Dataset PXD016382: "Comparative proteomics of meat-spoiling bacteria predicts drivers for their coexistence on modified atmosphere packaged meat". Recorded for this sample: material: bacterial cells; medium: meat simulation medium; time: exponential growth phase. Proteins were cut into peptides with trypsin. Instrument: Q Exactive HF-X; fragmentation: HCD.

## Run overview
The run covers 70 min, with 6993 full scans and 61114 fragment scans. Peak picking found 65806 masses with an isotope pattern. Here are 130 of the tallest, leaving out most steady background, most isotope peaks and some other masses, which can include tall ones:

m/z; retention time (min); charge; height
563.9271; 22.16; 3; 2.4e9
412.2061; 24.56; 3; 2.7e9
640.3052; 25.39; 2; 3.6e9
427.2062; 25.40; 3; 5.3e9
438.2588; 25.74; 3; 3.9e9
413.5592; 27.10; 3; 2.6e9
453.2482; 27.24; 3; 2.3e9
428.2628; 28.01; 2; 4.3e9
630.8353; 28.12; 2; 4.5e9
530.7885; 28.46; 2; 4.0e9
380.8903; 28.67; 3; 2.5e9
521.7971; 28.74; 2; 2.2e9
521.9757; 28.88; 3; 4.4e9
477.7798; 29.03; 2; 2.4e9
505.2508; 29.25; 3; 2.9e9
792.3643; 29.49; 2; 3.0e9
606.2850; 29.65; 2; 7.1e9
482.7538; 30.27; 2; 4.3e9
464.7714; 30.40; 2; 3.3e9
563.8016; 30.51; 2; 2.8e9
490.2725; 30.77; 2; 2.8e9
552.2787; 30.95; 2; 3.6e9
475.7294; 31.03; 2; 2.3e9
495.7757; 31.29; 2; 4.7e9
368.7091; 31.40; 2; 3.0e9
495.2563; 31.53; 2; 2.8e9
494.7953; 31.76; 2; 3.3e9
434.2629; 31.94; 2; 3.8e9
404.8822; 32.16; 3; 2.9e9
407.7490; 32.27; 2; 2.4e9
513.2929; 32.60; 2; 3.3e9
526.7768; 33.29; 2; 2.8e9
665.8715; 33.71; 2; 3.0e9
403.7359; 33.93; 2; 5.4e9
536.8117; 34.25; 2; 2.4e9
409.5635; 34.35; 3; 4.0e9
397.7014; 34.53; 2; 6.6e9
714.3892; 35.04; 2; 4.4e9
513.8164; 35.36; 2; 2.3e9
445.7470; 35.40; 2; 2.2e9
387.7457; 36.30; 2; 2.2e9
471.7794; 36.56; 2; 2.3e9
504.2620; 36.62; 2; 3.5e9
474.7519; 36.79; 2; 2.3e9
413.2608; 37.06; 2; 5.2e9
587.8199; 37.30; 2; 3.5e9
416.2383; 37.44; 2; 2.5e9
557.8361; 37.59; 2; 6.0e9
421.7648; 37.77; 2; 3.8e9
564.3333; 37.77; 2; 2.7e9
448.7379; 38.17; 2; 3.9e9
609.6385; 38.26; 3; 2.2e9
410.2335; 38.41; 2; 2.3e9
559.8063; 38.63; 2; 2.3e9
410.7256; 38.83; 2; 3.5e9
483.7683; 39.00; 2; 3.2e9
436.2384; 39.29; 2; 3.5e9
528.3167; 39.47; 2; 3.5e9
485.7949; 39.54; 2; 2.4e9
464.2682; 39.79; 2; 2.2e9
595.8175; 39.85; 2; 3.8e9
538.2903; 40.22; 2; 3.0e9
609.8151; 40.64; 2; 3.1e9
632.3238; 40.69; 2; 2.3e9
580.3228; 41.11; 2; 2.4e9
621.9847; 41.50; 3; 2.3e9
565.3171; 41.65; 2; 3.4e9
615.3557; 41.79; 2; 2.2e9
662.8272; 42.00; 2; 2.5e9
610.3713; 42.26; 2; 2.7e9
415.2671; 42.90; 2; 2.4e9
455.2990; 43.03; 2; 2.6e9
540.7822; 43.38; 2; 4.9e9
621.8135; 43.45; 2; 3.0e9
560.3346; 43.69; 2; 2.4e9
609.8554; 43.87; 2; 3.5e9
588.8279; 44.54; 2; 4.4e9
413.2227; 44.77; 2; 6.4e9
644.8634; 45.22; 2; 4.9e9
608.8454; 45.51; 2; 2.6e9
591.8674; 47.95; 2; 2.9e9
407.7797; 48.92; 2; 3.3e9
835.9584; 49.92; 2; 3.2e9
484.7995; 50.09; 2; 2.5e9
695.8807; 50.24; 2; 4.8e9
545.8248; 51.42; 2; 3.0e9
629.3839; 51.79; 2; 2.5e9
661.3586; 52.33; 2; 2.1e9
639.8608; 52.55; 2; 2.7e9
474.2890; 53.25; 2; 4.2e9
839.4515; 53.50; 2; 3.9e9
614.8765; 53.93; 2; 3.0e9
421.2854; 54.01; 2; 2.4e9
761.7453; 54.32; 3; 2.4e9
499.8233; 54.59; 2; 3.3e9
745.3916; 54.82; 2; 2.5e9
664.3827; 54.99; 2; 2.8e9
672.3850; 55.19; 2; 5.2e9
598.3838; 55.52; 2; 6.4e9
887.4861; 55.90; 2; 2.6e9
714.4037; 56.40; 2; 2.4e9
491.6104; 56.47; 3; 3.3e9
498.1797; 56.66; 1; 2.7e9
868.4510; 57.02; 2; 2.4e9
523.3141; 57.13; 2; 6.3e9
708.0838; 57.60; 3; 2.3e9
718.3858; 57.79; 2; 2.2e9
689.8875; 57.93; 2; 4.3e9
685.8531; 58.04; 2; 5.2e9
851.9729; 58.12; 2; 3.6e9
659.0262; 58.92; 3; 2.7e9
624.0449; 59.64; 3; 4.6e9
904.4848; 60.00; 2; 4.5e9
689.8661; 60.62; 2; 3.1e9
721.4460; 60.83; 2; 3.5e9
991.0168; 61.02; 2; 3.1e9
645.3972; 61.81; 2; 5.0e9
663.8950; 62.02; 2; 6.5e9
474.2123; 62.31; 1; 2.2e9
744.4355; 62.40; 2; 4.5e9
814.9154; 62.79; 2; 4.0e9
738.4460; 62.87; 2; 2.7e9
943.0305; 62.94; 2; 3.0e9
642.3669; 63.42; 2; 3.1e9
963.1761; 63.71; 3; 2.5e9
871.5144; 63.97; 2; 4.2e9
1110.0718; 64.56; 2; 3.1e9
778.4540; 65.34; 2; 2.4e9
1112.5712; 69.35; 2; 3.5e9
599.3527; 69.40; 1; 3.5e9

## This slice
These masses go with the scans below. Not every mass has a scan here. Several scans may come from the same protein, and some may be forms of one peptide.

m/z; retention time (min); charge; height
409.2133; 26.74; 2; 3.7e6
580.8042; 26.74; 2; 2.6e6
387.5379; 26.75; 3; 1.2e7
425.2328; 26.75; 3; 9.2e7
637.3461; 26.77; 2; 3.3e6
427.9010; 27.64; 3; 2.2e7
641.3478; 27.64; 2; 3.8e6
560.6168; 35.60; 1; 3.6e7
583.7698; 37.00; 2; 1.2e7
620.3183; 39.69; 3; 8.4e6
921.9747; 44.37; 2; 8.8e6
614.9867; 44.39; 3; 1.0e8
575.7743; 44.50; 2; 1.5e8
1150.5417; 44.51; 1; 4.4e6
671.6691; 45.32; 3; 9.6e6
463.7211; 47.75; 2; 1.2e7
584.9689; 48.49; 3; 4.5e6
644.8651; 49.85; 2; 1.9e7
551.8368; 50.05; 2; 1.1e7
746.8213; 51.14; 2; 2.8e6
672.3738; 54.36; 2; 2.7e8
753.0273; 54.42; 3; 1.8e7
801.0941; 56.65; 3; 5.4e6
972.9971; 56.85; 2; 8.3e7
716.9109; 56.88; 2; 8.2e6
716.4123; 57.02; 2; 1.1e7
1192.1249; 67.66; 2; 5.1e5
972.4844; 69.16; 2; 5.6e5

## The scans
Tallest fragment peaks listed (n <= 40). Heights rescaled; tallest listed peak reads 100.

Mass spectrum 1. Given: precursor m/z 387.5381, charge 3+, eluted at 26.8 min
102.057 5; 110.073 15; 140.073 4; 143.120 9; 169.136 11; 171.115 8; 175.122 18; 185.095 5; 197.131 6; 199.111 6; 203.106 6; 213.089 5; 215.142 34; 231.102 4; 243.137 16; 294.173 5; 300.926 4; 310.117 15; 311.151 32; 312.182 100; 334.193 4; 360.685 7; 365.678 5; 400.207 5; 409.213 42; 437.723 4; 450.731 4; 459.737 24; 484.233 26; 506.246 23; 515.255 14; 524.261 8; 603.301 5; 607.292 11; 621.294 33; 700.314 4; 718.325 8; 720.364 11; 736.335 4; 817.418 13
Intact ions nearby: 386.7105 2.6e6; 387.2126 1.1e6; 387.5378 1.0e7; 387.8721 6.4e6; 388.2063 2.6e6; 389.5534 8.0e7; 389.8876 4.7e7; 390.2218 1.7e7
Fragment annotation:
312.182	y2
409.213	y7^2
215.142	a2
621.294	y5
311.151	y5^2
484.233	y4
459.737	y8^2
506.246	int PVHGD
175.122	y1
243.137	b2
110.073	immonium H
310.117	int HGD
515.255	y9-18^2
817.418	y7
169.136	int PV-28
720.364	y6
524.261	y9^2
171.115	int TP-28
360.685	y6^2
203.106	int ET-28
197.131	int PV
199.111	int TP
102.057	immonium E
294.173	y2-18
400.207	y7-18^2
213.089	int ET-18
334.193	int PVH
450.731	y8-18^2
231.102	int ET
Putative peptide: IETPVHGDHR (confidence 0.99)

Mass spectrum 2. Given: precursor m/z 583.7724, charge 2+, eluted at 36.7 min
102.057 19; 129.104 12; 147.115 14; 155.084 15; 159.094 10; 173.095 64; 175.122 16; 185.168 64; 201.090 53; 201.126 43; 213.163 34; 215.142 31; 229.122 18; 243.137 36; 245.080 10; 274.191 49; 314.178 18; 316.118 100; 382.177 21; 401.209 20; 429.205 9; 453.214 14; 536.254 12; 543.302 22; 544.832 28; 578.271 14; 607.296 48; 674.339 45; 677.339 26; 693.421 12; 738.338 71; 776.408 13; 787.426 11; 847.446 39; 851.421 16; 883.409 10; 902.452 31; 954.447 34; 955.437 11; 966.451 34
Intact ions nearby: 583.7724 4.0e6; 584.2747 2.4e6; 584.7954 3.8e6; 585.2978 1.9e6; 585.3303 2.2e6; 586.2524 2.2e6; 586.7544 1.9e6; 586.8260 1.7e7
Fragment annotation:
316.118	b3
738.338	y6
173.095	a2
201.090	b2
274.191	y2
607.296	y5
674.339	y6-64
201.126	int DI-28
966.451	y8
902.452	y8-64
401.209	a4
102.057	immonium E
229.122	int DI
851.421	y7
175.122	y1
536.254	y4
787.426	y7-64
245.080	int ED
429.205	b4
Putative peptide: AEDIMAM[Oxidation]DVR (confidence 0.99)

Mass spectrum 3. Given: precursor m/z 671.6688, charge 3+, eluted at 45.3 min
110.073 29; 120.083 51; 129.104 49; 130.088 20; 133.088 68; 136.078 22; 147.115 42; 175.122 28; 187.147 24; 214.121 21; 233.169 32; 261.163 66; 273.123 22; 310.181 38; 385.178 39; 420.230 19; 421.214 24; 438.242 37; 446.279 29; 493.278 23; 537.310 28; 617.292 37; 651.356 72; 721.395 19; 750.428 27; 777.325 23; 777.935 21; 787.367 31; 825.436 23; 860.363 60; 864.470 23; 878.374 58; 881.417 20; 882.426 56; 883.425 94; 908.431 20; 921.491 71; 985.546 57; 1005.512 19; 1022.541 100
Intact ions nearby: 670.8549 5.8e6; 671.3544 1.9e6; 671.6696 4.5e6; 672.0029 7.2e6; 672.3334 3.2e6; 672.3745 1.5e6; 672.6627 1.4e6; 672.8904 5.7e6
Fragment annotation:
1022.541	y9
651.356	y5
921.491	y8
860.363	b8-18
878.374	b8
120.083	immonium F
129.104	y1-18
147.115	y1
310.181	y2
438.242	y3
617.292	b6
110.073	immonium H
537.310	y4
750.428	y6
421.214	y3-17
864.470	y7
777.325	b7
273.123	int TGN
136.078	immonium Y
214.121	int NV
130.088	y1-17
1005.512	y9-17
420.230	y3-18
Putative peptide: GFAHGFC[Carbamidomethyl]TITGNVNVQYK (confidence 0.99)

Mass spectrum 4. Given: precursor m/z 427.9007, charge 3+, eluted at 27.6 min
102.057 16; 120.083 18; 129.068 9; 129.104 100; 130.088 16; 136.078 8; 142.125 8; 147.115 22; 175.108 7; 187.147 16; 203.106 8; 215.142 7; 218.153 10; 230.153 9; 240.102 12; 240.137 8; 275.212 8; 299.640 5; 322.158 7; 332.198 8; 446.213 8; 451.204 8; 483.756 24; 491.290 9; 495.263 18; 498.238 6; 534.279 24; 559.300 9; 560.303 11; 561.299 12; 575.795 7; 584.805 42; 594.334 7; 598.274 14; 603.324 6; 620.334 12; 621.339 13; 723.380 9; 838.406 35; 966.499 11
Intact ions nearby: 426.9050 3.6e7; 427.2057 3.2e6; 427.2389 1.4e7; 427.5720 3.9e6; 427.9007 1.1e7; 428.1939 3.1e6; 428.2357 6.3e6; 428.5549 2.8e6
Fragment annotation:
129.104	y1-18
584.805	y10^2
838.406	y7
534.279	y9^2
483.756	y8^2
147.115	y1
495.263	y4
102.057	immonium E
130.088	y1-17
187.147	a2
966.499	y8
218.153	y2
723.380	y6
230.153	int TK
332.198	y3
136.078	immonium Y
203.106	int TT
575.795	y10-18^2
594.334	y5
215.142	b2
Putative peptide: ITTKDEVYNAK (confidence 0.99)
Another precursor seems to contribute: KMDALVESEKK [z=3] - y2 275.212, b4 446.213, y4 491.290, b5 559.300, y5 620.334

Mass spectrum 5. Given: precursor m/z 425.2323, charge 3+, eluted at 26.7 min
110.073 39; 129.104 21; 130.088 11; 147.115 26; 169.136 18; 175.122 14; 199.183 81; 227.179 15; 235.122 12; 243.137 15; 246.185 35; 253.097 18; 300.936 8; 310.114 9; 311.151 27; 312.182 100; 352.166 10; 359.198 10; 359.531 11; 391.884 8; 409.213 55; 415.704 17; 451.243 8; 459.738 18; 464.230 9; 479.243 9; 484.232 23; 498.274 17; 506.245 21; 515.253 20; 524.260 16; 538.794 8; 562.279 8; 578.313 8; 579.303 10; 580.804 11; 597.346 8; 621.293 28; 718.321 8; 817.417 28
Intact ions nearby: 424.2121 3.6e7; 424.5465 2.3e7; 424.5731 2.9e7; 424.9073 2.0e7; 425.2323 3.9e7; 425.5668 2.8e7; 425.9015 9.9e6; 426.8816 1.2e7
Compared with scan 1, this peptide measures about 113.08 Da heavier. The two peak together, so the shorter may have broken off the longer in the ion source. The peaks in common include that scan's y2, y4, y5, y5^2, y7, y7^2, y8^2 and y9^2.
Fragment annotation:
312.182	y2
199.183	a2
409.213	y7^2
110.073	immonium H
817.417	y7
621.293	y5
311.151	y5^2
484.232	y4
506.245	int PVHGD
515.253	y9-18^2
253.097	int DH
459.738	y8^2
524.260	y9^2
227.179	b2
243.137	int IE
175.122	y1
580.804	y10^2
Putative peptide: IIETPVHGDHR (confidence 0.99)

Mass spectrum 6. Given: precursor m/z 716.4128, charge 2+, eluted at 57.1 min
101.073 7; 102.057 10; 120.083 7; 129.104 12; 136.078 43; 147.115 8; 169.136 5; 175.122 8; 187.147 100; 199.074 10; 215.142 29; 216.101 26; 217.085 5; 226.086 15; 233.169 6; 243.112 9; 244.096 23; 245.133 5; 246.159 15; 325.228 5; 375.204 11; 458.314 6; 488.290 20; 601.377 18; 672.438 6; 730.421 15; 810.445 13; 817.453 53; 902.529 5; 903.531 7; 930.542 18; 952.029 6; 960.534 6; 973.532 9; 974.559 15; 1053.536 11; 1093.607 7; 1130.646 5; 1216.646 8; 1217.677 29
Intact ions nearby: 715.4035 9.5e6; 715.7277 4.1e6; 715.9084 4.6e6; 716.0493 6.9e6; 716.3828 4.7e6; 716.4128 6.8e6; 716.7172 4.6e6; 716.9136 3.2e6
Fragment annotation:
187.147	a2
215.142	b2
1217.677	y11
129.104	y1-18
102.057	immonium E
147.115	y1
672.438	y6
1130.646	y10
Putative peptide: TISSEEILEIAVK (confidence 0.90)

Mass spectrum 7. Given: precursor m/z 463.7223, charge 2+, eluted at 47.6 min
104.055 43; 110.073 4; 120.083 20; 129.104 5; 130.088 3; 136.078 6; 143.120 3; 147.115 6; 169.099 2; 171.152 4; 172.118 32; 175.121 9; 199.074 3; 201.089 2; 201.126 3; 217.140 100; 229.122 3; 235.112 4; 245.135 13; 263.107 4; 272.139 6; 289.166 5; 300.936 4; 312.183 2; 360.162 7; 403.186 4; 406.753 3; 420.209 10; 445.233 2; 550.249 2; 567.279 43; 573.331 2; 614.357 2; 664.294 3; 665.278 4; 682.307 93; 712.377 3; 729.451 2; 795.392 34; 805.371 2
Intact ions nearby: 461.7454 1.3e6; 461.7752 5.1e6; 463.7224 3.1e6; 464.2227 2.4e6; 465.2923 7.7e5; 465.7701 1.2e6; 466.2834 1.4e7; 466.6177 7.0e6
Fragment annotation:
217.140	a2
682.307	y5
104.055	immonium M
567.279	y4
795.392	y6
120.083	immonium F
245.135	b2
420.209	y3
175.121	y1
360.162	b3
272.139	y2-17
289.166	y2
665.278	y5-17
263.107	int DF
403.186	y3-17
235.112	int DF-28
201.126	int LD-28
229.122	int LD
664.294	y5-18
550.249	y4-17
Putative peptide: MLDFMNR (confidence 0.99)

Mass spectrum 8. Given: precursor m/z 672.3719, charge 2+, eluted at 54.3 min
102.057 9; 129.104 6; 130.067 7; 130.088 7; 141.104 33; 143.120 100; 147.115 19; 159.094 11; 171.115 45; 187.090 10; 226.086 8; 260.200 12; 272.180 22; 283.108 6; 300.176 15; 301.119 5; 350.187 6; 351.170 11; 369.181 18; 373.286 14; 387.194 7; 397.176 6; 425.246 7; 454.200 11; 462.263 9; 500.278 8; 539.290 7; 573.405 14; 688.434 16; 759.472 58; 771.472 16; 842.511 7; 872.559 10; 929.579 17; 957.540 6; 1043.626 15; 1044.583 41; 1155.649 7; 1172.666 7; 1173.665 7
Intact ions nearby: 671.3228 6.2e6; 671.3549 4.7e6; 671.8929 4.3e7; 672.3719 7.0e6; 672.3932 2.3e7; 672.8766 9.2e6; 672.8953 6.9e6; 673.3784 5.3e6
Fragment annotation:
272.180	a2
147.115	y1
771.472	y7
300.176	b2
159.094	immonium W
462.263	y4
842.511	y8
130.088	y1-17
129.104	y1-18
957.540	y9
Putative peptide: LWSDAPLVDISK (confidence 0.98)

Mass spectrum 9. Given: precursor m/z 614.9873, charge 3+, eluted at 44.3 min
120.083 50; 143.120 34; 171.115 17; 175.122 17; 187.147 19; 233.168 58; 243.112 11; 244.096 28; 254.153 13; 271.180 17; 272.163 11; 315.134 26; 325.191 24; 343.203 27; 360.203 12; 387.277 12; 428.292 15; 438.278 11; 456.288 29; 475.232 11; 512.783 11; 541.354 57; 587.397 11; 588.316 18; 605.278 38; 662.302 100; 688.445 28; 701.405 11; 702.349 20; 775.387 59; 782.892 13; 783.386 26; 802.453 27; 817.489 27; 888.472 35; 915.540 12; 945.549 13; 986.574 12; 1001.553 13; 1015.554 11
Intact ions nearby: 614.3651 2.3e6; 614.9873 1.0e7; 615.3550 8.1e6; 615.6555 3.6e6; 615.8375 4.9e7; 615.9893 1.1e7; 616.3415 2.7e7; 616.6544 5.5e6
Fragment annotation:
233.168	a2
541.354	y5
120.083	immonium F
888.472	y8
783.386	y14-17^2
175.122	y1
271.180	y5^2
782.892	y14-18^2
254.153	int PGV
1001.553	y9
387.277	y3
Putative peptide: FIQDNHSLSMEPGVIR (confidence 0.90)
Another precursor seems to contribute: GLNQETSILVR [z=2] - b2 171.115, y5 587.397, y6 688.445, y7 817.489, y8 945.549

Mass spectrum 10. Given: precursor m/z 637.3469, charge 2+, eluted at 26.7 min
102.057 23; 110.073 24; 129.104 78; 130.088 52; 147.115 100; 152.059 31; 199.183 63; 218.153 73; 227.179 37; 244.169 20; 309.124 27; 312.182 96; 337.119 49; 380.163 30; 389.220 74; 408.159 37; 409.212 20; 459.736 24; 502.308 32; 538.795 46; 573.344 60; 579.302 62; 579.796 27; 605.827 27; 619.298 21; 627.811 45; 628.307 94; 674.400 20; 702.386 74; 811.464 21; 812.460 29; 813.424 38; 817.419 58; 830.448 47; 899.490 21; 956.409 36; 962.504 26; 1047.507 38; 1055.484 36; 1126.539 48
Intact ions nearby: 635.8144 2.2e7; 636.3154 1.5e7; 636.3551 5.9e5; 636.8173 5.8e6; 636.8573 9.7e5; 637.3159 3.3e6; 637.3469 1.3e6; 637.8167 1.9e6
Same neutral mass as scan 5, at another charge and at about the same time. Recurring here: that scan's b2, y2, y7, y7^2 and y8^2.
Fragment annotation:
312.182	y2
199.183	a2
817.419	y7
1047.507	y9
227.179	b2
962.504	b9
110.073	immonium H
459.736	y8^2
102.057	immonium E
409.212	y7^2
Putative peptide: IIETPVHGDHR (confidence 0.90)

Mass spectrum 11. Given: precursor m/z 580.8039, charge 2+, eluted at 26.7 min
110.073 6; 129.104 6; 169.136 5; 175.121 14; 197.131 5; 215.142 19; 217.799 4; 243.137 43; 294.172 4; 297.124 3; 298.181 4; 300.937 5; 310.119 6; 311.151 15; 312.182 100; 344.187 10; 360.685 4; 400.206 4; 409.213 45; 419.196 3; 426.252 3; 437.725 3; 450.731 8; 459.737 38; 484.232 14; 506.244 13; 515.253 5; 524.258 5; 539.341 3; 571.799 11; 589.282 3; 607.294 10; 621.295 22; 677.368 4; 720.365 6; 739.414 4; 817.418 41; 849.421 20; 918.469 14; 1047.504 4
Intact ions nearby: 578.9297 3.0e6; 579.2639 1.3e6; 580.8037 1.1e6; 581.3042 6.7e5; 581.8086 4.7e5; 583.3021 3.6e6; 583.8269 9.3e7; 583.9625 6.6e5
The same neutral mass as scan 1, at another charge and at about the same time. Shared peaks include that scan's y5, y5^2, y6, y6^2, y7, y7^2, y8^2 and y9^2.
Fragment annotation:
312.182	y2
409.213	y7^2
243.137	b2
817.418	y7
459.737	y8^2
621.295	y5
849.421	b8
215.142	a2
311.151	y5^2
918.469	y8
484.232	y4
175.121	y1
506.244	int PVHGD
571.799	precursor-18^2
344.187	b3
450.731	y8-18^2
720.365	y6
110.073	immonium H
310.119	int HGD
515.253	y9-18^2
169.136	int PV-28
524.258	y9^2
197.131	int PV
294.172	y2-18
677.368	b6
400.206	y7-18^2
298.181	int TPV
360.685	y6^2
1047.504	y9
Putative peptide: IETPVHGDHR (confidence 0.99)

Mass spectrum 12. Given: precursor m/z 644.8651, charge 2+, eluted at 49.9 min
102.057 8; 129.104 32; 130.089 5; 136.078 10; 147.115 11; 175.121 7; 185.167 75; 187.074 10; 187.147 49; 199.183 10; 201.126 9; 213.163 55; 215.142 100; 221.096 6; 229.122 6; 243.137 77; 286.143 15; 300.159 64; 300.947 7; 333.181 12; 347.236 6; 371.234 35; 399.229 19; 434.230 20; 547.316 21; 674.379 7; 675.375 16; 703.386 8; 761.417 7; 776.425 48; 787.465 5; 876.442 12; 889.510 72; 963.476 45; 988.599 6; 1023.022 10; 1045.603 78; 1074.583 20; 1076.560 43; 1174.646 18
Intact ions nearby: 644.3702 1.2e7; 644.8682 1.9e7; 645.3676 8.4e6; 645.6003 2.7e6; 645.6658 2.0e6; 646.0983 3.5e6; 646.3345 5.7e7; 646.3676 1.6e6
Fragment annotation:
215.142	a2
1045.603	y10
243.137	b2
185.167	int VL-28
889.510	y8
300.159	b3
213.163	int VL
776.425	y7
371.234	a4
129.104	y1-18
547.316	y5
434.230	y4
399.229	b4
1174.646	y11
675.375	y6
286.143	int EGV
333.181	y3
147.115	y1
187.074	int EG
102.057	immonium E
130.089	y1-17
Putative peptide: IEGVLTQLTGEK via the M+1 peak (confidence 0.90)

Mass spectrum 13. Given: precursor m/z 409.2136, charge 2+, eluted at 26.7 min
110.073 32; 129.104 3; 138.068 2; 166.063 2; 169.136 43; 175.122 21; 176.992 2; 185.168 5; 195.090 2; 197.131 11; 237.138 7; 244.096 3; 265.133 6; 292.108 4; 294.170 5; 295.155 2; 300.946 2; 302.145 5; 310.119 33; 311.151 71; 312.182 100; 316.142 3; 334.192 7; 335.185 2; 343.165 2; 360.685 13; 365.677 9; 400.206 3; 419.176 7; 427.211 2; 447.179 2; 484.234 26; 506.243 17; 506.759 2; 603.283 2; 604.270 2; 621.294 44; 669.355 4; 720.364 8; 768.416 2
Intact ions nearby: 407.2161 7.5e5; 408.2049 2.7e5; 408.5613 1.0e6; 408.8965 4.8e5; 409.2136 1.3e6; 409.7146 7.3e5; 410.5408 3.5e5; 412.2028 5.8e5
Compared with scan 1, this peptide measures about 343.18 Da lighter. The two peak together, so the shorter may have broken off the longer in the ion source. Shared peaks include that scan's y1, y2, y4, y5, y5^2, y6 and y6^2.
Fragment annotation:
312.182	y2
311.151	y5^2
621.294	y5
169.136	a2
310.119	int HGD
110.073	immonium H
484.234	y4
175.122	y1
506.243	b5
360.685	y6^2
197.131	b2
720.364	y6
334.192	b3
237.138	int VH
302.145	y5-18^2
294.170	y2-18
400.206	precursor-18^2
447.179	int HGDH
195.090	int HG
295.155	y2-17
427.211	y3
604.270	y5-17
603.283	y5-18
Putative peptide: PVHGDHR (confidence 0.99)

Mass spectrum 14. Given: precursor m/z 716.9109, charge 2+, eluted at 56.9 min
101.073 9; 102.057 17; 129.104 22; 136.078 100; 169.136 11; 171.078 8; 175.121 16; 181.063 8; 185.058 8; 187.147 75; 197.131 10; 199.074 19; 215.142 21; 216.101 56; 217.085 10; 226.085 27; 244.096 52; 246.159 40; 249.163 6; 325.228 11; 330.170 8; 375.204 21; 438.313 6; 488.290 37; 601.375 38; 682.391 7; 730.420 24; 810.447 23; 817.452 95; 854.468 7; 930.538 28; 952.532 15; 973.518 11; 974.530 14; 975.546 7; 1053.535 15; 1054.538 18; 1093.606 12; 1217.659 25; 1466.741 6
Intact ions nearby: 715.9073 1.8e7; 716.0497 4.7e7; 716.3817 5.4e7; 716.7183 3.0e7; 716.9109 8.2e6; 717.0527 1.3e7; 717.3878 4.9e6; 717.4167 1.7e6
Fragment annotation:
246.159	y2
375.204	y3
102.057	immonium E
175.121	y1
Putative peptide: M[Oxidation]KNISLIKNEAR (confidence 0.75); alternatively anything else (confidence 0.25)

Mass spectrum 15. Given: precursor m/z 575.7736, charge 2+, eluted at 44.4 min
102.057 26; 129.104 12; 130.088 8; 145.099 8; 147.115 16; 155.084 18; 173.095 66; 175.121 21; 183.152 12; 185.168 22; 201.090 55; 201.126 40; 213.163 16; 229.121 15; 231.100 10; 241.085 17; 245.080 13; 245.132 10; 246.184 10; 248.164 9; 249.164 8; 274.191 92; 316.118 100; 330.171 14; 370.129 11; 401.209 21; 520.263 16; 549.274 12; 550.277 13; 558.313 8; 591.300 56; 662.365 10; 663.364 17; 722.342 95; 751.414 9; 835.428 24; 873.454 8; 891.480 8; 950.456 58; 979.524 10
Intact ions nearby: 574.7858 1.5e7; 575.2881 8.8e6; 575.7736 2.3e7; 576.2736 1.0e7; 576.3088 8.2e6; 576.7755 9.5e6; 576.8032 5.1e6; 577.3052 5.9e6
Compared with scan 2, the neutral mass is about 16.00 Da lighter. Recurring here: scan 2's b2, b3, y1 and y2. Shifted by that mass: that scan's y4 to 520.263, y5 to 591.300, y6 to 722.342, y7 to 835.428, y8 to 950.456.
Fragment annotation:
316.118	b3
722.342	y6
274.191	y2
173.095	a2
950.456	y8
591.300	y5
201.090	b2
201.126	int DI-28
102.057	immonium E
835.428	y7
175.121	y1
520.263	y4
229.121	int DI
245.080	int ED
Putative peptide: AEDIMAMDVR (confidence 0.99)

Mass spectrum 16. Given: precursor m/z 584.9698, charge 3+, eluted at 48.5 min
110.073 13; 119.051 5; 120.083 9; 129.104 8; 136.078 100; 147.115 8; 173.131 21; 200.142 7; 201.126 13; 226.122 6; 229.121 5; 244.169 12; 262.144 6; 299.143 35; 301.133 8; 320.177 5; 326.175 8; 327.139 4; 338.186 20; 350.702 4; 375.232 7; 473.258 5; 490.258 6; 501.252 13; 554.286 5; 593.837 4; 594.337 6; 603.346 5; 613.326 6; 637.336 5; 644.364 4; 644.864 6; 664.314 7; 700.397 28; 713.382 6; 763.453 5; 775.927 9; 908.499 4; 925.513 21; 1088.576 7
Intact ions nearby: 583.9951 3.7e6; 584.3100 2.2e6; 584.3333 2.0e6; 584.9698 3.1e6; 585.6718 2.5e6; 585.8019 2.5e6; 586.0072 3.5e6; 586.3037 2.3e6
Fragment annotation:
136.078	immonium Y
299.143	a2
700.397	y6
173.131	int SL-28
925.513	y8
338.186	int SLH
110.073	immonium H
201.126	int SL
501.252	int YSLH
147.115	y1
129.104	y1-18
301.133	int HY
326.175	int PLD
1088.576	y9
664.314	b5
375.232	y3
226.122	int PQ
262.144	y2
490.258	y4
613.326	y10^2
713.382	y12^2
320.177	int SLH-18
229.121	int LD
603.346	y5
350.702	y6^2
327.139	b2
Putative peptide: YYSLHYPQPLDIDK via the M+1 peak (confidence 0.99)

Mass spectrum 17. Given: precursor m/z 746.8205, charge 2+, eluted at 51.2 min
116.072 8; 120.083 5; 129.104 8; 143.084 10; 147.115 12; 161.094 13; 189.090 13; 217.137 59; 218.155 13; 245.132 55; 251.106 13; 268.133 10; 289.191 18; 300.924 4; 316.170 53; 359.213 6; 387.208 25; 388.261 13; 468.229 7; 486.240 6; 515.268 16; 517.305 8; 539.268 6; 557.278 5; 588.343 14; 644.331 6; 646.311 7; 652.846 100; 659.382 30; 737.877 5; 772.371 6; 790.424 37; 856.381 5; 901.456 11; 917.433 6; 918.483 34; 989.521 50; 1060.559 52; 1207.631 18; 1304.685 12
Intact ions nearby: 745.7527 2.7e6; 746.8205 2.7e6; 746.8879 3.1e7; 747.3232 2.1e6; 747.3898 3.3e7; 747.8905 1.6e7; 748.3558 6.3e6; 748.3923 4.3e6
Fragment annotation: -
Putative peptide: not identified

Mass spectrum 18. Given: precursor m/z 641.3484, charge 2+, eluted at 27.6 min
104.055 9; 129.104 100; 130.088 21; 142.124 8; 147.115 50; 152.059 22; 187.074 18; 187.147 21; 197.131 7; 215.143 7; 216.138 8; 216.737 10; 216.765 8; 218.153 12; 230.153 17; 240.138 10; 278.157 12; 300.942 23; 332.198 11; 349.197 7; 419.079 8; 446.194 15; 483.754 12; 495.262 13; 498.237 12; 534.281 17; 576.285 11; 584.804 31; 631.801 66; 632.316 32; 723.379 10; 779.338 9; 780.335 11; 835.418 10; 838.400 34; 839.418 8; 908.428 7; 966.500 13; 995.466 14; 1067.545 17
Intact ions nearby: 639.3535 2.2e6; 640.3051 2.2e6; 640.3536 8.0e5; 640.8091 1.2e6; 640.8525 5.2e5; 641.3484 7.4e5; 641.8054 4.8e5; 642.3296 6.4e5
Same neutral mass as scan 4, at another charge and at about the same time. Shared peaks include scan 4's y3, y4, y6, y7, y8, y8^2, y9^2 and y10^2.
Fragment annotation:
129.104	y1-18
147.115	y1
838.400	y7
584.804	y10^2
187.147	a2
130.088	y1-17
1067.545	y9
534.281	y9^2
966.500	y8
495.262	y4
218.153	y2
483.754	y8^2
332.198	y3
576.285	y10-17^2
723.379	y6
215.143	b2
197.131	b2-18
Putative peptide: ITTKDEVYNAK (confidence 0.99)

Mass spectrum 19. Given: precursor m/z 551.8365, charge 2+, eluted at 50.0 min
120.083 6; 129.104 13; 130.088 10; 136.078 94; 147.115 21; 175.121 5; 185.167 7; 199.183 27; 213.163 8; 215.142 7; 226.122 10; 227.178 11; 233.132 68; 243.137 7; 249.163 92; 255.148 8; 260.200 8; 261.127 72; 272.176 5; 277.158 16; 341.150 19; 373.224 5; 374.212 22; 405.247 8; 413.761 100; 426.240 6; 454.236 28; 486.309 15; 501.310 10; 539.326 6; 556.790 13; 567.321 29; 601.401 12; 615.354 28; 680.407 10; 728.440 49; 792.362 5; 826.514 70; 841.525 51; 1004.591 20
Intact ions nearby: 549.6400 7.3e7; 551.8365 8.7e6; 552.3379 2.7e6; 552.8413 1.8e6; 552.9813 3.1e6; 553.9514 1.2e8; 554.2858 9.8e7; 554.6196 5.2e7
Fragment annotation:
413.761	y7^2
136.078	immonium Y
249.163	a2
826.514	y7
567.321	int PQDII
454.236	int LPQD
199.183	int II-28
374.212	b3
147.115	y1
341.150	int PQD
277.158	b2
129.104	y1-18
601.401	y5
227.178	int II
680.407	int PQDIII
226.122	int PQ
130.088	y1-17
260.200	y2
405.247	y7-17^2
Putative peptide: YLPQDIIIK (confidence 0.99)

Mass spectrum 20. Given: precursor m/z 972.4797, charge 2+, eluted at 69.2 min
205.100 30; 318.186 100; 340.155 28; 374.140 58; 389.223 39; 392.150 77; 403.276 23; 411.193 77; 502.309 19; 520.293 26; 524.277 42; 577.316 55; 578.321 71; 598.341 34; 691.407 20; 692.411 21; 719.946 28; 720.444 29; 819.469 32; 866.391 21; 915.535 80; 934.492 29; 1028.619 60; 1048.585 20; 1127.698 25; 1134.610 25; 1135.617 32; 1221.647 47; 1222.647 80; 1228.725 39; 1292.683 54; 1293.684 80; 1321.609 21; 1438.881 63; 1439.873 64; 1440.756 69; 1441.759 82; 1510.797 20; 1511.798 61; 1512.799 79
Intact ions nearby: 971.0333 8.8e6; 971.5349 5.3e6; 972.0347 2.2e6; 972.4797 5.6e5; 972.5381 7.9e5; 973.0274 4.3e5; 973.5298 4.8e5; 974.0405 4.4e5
Fragment annotation:
411.193	b4
524.277	b5
340.155	b3
1321.609	y11
Putative peptide: [Gln->pyro-Glu]-QVEAIVNEIVDQEEM[Oxidation]AK (confidence 0.90)

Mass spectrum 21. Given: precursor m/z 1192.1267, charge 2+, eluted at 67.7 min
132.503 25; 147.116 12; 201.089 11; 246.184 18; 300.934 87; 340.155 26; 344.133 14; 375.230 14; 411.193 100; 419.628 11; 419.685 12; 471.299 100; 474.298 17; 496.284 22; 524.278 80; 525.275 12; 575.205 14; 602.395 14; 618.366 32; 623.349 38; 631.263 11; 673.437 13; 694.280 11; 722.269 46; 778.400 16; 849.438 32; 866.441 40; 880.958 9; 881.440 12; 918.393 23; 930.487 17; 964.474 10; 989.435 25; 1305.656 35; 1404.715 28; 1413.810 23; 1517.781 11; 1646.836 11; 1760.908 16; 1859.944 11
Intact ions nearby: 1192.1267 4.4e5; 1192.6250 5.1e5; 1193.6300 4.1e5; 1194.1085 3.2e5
Against scan 20, the neutral mass is about 439.29 Da heavier. Shared peaks include scan 20's b3, b4 and b5. Shifted by that mass: scan 20's y11 to 1760.908 (y15 here).
Fragment annotation:
411.193	b4
524.278	b5
866.441	b8
623.349	b6
1305.656	y11
1404.715	y12
340.155	b3
496.284	a5
246.184	y2
474.298	y4
930.487	y16^2
1760.908	y15
375.230	y3
602.395	y5
673.437	y6
147.116	y1
1859.944	y16
201.089	int EA
1646.836	y14
880.958	y15^2
Putative peptide: [Gln->pyro-Glu]-QVEAIVNEIVDQEEMAKVEVK (confidence 0.99)

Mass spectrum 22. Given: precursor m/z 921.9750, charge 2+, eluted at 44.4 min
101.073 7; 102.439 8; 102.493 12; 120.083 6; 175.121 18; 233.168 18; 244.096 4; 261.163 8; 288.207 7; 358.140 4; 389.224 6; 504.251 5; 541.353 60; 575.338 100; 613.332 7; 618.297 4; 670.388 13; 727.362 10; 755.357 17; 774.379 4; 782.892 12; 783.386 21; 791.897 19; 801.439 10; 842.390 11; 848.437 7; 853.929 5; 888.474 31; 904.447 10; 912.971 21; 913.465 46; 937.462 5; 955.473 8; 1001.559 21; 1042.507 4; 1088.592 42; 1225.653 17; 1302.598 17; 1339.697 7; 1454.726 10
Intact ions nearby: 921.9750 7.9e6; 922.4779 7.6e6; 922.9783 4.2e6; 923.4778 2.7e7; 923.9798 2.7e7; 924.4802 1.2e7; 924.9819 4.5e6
Same neutral mass as scan 9, in a different charge state and at about the same time. The peaks in common include scan 9's y1, y5, y8 and y9.
Fragment annotation:
541.353	y5
913.465	precursor-17^2
1088.592	y10
888.474	y8
1001.559	y9
912.971	precursor-18^2
783.386	y14-17^2
791.897	y14^2
175.121	y1
233.168	a2
755.357	b6
1302.598	b11
1225.653	y11
782.892	y14-18^2
842.390	b7
801.439	y7
727.362	a6
1454.726	y13
261.163	b2
955.473	b8
613.332	y11^2
101.073	immonium Q
848.437	y15^2
288.207	y2
1339.697	y12
389.224	b3
120.083	immonium F
504.251	b4
937.462	b8-18
618.297	b5
358.140	int QDN
1042.507	b9
244.096	int QD
Putative peptide: FIQDNHSLSMEPGVIR (confidence 0.99)

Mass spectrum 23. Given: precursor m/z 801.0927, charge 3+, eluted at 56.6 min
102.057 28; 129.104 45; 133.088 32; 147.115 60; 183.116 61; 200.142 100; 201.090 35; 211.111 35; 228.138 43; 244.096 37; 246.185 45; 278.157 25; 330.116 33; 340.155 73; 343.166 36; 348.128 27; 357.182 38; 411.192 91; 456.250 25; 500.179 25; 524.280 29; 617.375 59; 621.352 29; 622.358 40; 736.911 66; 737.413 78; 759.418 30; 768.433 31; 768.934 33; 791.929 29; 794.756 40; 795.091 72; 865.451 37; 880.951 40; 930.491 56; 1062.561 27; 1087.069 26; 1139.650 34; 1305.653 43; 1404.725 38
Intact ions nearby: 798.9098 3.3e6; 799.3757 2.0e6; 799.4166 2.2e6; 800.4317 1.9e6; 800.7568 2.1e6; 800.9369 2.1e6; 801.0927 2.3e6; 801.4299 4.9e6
Fragment annotation:
200.142	a2
411.192	b4-17
340.155	b3-17
795.091	precursor-17^3
147.115	y1
930.491	y16^2
246.185	y2
129.104	y1-18
1305.653	y11
228.138	b2
880.951	y15^2
794.756	precursor-18^3
622.358	b6-18
1404.725	y12
357.182	b3
865.451	b8-18
244.096	int NE
343.166	int VNE
211.111	b2-17
201.090	int EA
524.280	b5-17
102.057	immonium E
1062.561	y9
1087.069	y19^2
456.250	int IVNE
Putative peptide: QVEAIVNEIVDQEEMAKVEVK via the M+1 peak (confidence 0.90)

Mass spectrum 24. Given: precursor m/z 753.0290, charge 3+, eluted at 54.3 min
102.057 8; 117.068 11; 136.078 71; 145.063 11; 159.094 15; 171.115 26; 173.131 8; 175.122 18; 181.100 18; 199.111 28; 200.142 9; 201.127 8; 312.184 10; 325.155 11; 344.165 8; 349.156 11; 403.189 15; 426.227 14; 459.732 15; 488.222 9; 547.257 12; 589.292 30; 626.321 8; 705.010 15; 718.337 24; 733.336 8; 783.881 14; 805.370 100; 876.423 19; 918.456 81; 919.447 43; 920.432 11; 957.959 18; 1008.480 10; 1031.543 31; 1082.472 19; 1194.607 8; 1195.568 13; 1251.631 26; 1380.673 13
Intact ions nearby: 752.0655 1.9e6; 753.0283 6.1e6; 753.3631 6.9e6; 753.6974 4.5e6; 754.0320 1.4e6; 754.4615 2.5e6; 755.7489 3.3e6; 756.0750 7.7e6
Fragment annotation:
805.370	y6
918.456	y7
136.078	immonium Y
1031.543	y8
589.292	y4
199.111	int PT
171.115	int PT-28
1251.631	y10
718.337	y5
876.423	y14^2
175.122	y1
181.100	int PT-18
957.959	y15^2
159.094	immonium W
459.732	y7^2
403.189	y6^2
705.010	y17^3
783.881	y12^2
426.227	y3
1380.673	y11
547.257	int PTYGQ
117.068	a2
325.155	b4-18
145.063	b2
349.156	int YGQ
1008.480	y16^2
312.184	y2
488.222	b5-18
102.057	immonium E
173.131	int LS-28
733.336	int PTYGQW
626.321	y10^2
1194.607	y9
201.127	int LS
Putative peptide: GSPTYGQWEGYILSEYNHR (confidence 0.99)

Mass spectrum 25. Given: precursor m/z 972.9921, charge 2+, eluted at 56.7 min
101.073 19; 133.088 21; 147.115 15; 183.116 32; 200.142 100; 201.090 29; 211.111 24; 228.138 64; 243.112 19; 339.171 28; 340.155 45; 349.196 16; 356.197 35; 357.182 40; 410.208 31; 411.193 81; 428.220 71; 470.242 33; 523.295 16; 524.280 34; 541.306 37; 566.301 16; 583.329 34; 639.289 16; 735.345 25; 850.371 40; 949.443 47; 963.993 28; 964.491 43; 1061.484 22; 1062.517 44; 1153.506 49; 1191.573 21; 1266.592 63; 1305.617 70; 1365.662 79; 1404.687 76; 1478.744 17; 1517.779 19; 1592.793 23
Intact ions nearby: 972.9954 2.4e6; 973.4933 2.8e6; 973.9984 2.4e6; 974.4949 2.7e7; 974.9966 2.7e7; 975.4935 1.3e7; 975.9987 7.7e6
Fragment annotation:
200.142	a2
411.193	b4-17
1404.687	y12
428.220	b4
1305.617	y11
228.138	b2
949.443	y8
340.155	b3-17
964.491	precursor-17^2
357.182	b3
850.371	y7
541.306	b5
524.280	b5-17
410.208	b4-18
201.090	int EA
339.171	b3-18
963.993	precursor-18^2
735.345	y6
211.111	b2-17
1191.573	y10
1517.779	y13
101.073	a1
523.295	b5-18
349.196	y3
147.115	y1
Putative peptide: QVEAIVNEIVDQEEMAK (confidence 0.90)

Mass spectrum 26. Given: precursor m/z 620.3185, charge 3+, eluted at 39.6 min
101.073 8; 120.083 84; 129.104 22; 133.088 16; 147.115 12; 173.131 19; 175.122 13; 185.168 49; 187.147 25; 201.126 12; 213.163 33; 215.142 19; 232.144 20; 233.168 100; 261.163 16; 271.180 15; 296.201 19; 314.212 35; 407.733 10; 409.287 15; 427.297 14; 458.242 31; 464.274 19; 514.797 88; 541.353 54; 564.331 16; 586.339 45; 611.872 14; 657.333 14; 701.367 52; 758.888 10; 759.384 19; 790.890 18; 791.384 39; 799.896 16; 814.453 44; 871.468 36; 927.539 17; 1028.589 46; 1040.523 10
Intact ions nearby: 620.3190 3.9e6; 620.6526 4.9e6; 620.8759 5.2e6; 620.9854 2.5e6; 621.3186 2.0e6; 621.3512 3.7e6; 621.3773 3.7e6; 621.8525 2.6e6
Relative to scan 9, the neutral mass is about 15.99 Da heavier. Shared peaks include scan 9's y1, y5 and y5^2.
Fragment annotation:
233.168	a2
120.083	immonium F
541.353	y5
791.384	y14-17^2
790.890	y14-18^2
261.163	b2
799.896	y14^2
271.180	y5^2
175.122	y1
101.073	immonium Q
Putative peptide: FIQDNHSLSM[Oxidation]EPGVIR (confidence 0.60); alternatively anything else (confidence 0.40)
Another precursor seems to contribute: IVTLLDKPEGR [z=2] - b2 213.163, y2 232.144, b3 314.212, b4 427.297, y4 458.242, y5 586.339, y6 701.367, y7 814.453, y8 927.539, y9 1028.589

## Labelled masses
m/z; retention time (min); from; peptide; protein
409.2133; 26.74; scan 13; PVHGDHR; rfbC
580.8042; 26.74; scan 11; IETPVHGDHR; rfbC
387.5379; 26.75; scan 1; IETPVHGDHR; rfbC
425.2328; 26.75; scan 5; IIETPVHGDHR; rfbC
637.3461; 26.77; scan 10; IIETPVHGDHR; rfbC
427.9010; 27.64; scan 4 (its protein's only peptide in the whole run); ITTKDEVYNAK; WxL domain-containing protein (A0AAW8R5L8) (rests on one peptide)
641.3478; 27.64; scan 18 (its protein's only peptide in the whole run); ITTKDEVYNAK; WxL domain-containing protein (A0AAW8R5L8) (rests on one peptide)
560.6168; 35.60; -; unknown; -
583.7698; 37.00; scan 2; AEDIMAM[Oxidation]DVR; rsfS
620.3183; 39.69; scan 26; FIQDNHSLSM[Oxidation]EPGVIR (uncertain); rfbC, if the peptide is right
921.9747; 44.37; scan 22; FIQDNHSLSMEPGVIR; rfbC
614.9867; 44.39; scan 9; FIQDNHSLSMEPGVIR; rfbC
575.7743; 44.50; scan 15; AEDIMAMDVR; rsfS
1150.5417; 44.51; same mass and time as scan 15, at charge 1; AEDIMAMDVR; rsfS
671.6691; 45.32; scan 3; GFAHGFC[Carbamidomethyl]TITGNVNVQYK; rfbC
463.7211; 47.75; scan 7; MLDFMNR; truA
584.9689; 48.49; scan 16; YYSLHYPQPLDIDK via the M+1 peak; truA
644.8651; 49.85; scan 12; IEGVLTQLTGEK via the M+1 peak; truA
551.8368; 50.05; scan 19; YLPQDIIIK; truA
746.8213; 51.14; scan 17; unknown; -
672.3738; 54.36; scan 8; LWSDAPLVDISK; rsfS
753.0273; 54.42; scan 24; GSPTYGQWEGYILSEYNHR; rfbC
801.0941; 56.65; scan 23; QVEAIVNEIVDQEEMAKVEVK via the M+1 peak; rsfS
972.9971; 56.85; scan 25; QVEAIVNEIVDQEEMAK; rsfS
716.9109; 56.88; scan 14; M[Oxidation]KNISLIKNEAR (uncertain); -
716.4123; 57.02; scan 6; TISSEEILEIAVK; rsfS
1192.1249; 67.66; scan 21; [Gln->pyro-Glu]-QVEAIVNEIVDQEEMAKVEVK; rsfS
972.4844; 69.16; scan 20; [Gln->pyro-Glu]-QVEAIVNEIVDQEEM[Oxidation]AK; rsfS

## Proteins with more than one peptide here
- Scans 1, 3, 5, 9, 10, 11, 13, 22 and 24: 6 peptides of dTDP-4-dehydrorhamnose 3,5-epimerase (rfbC, A0A2R7ZXA5). These scans cover residues 13-23, 44-59, 91-109 and 116-133 of its 186 residues. Scan 26 may belong here too.
- Scans 2, 6, 8, 15, 20, 21, 23 and 25: 5 peptides of Ribosomal silencing factor RsfS (rsfS, A0A4R9CG35). These scans cover residues 12-24, 31-40, 59-79 and 115-126 of its 129 residues.
- Scans 7, 12, 16 and 19: 4 peptides of tRNA pseudouridine synthase A (truA, A0A4R9CI54). These scans cover residues 32-43, 76-91 and 127-140 of its 246 residues.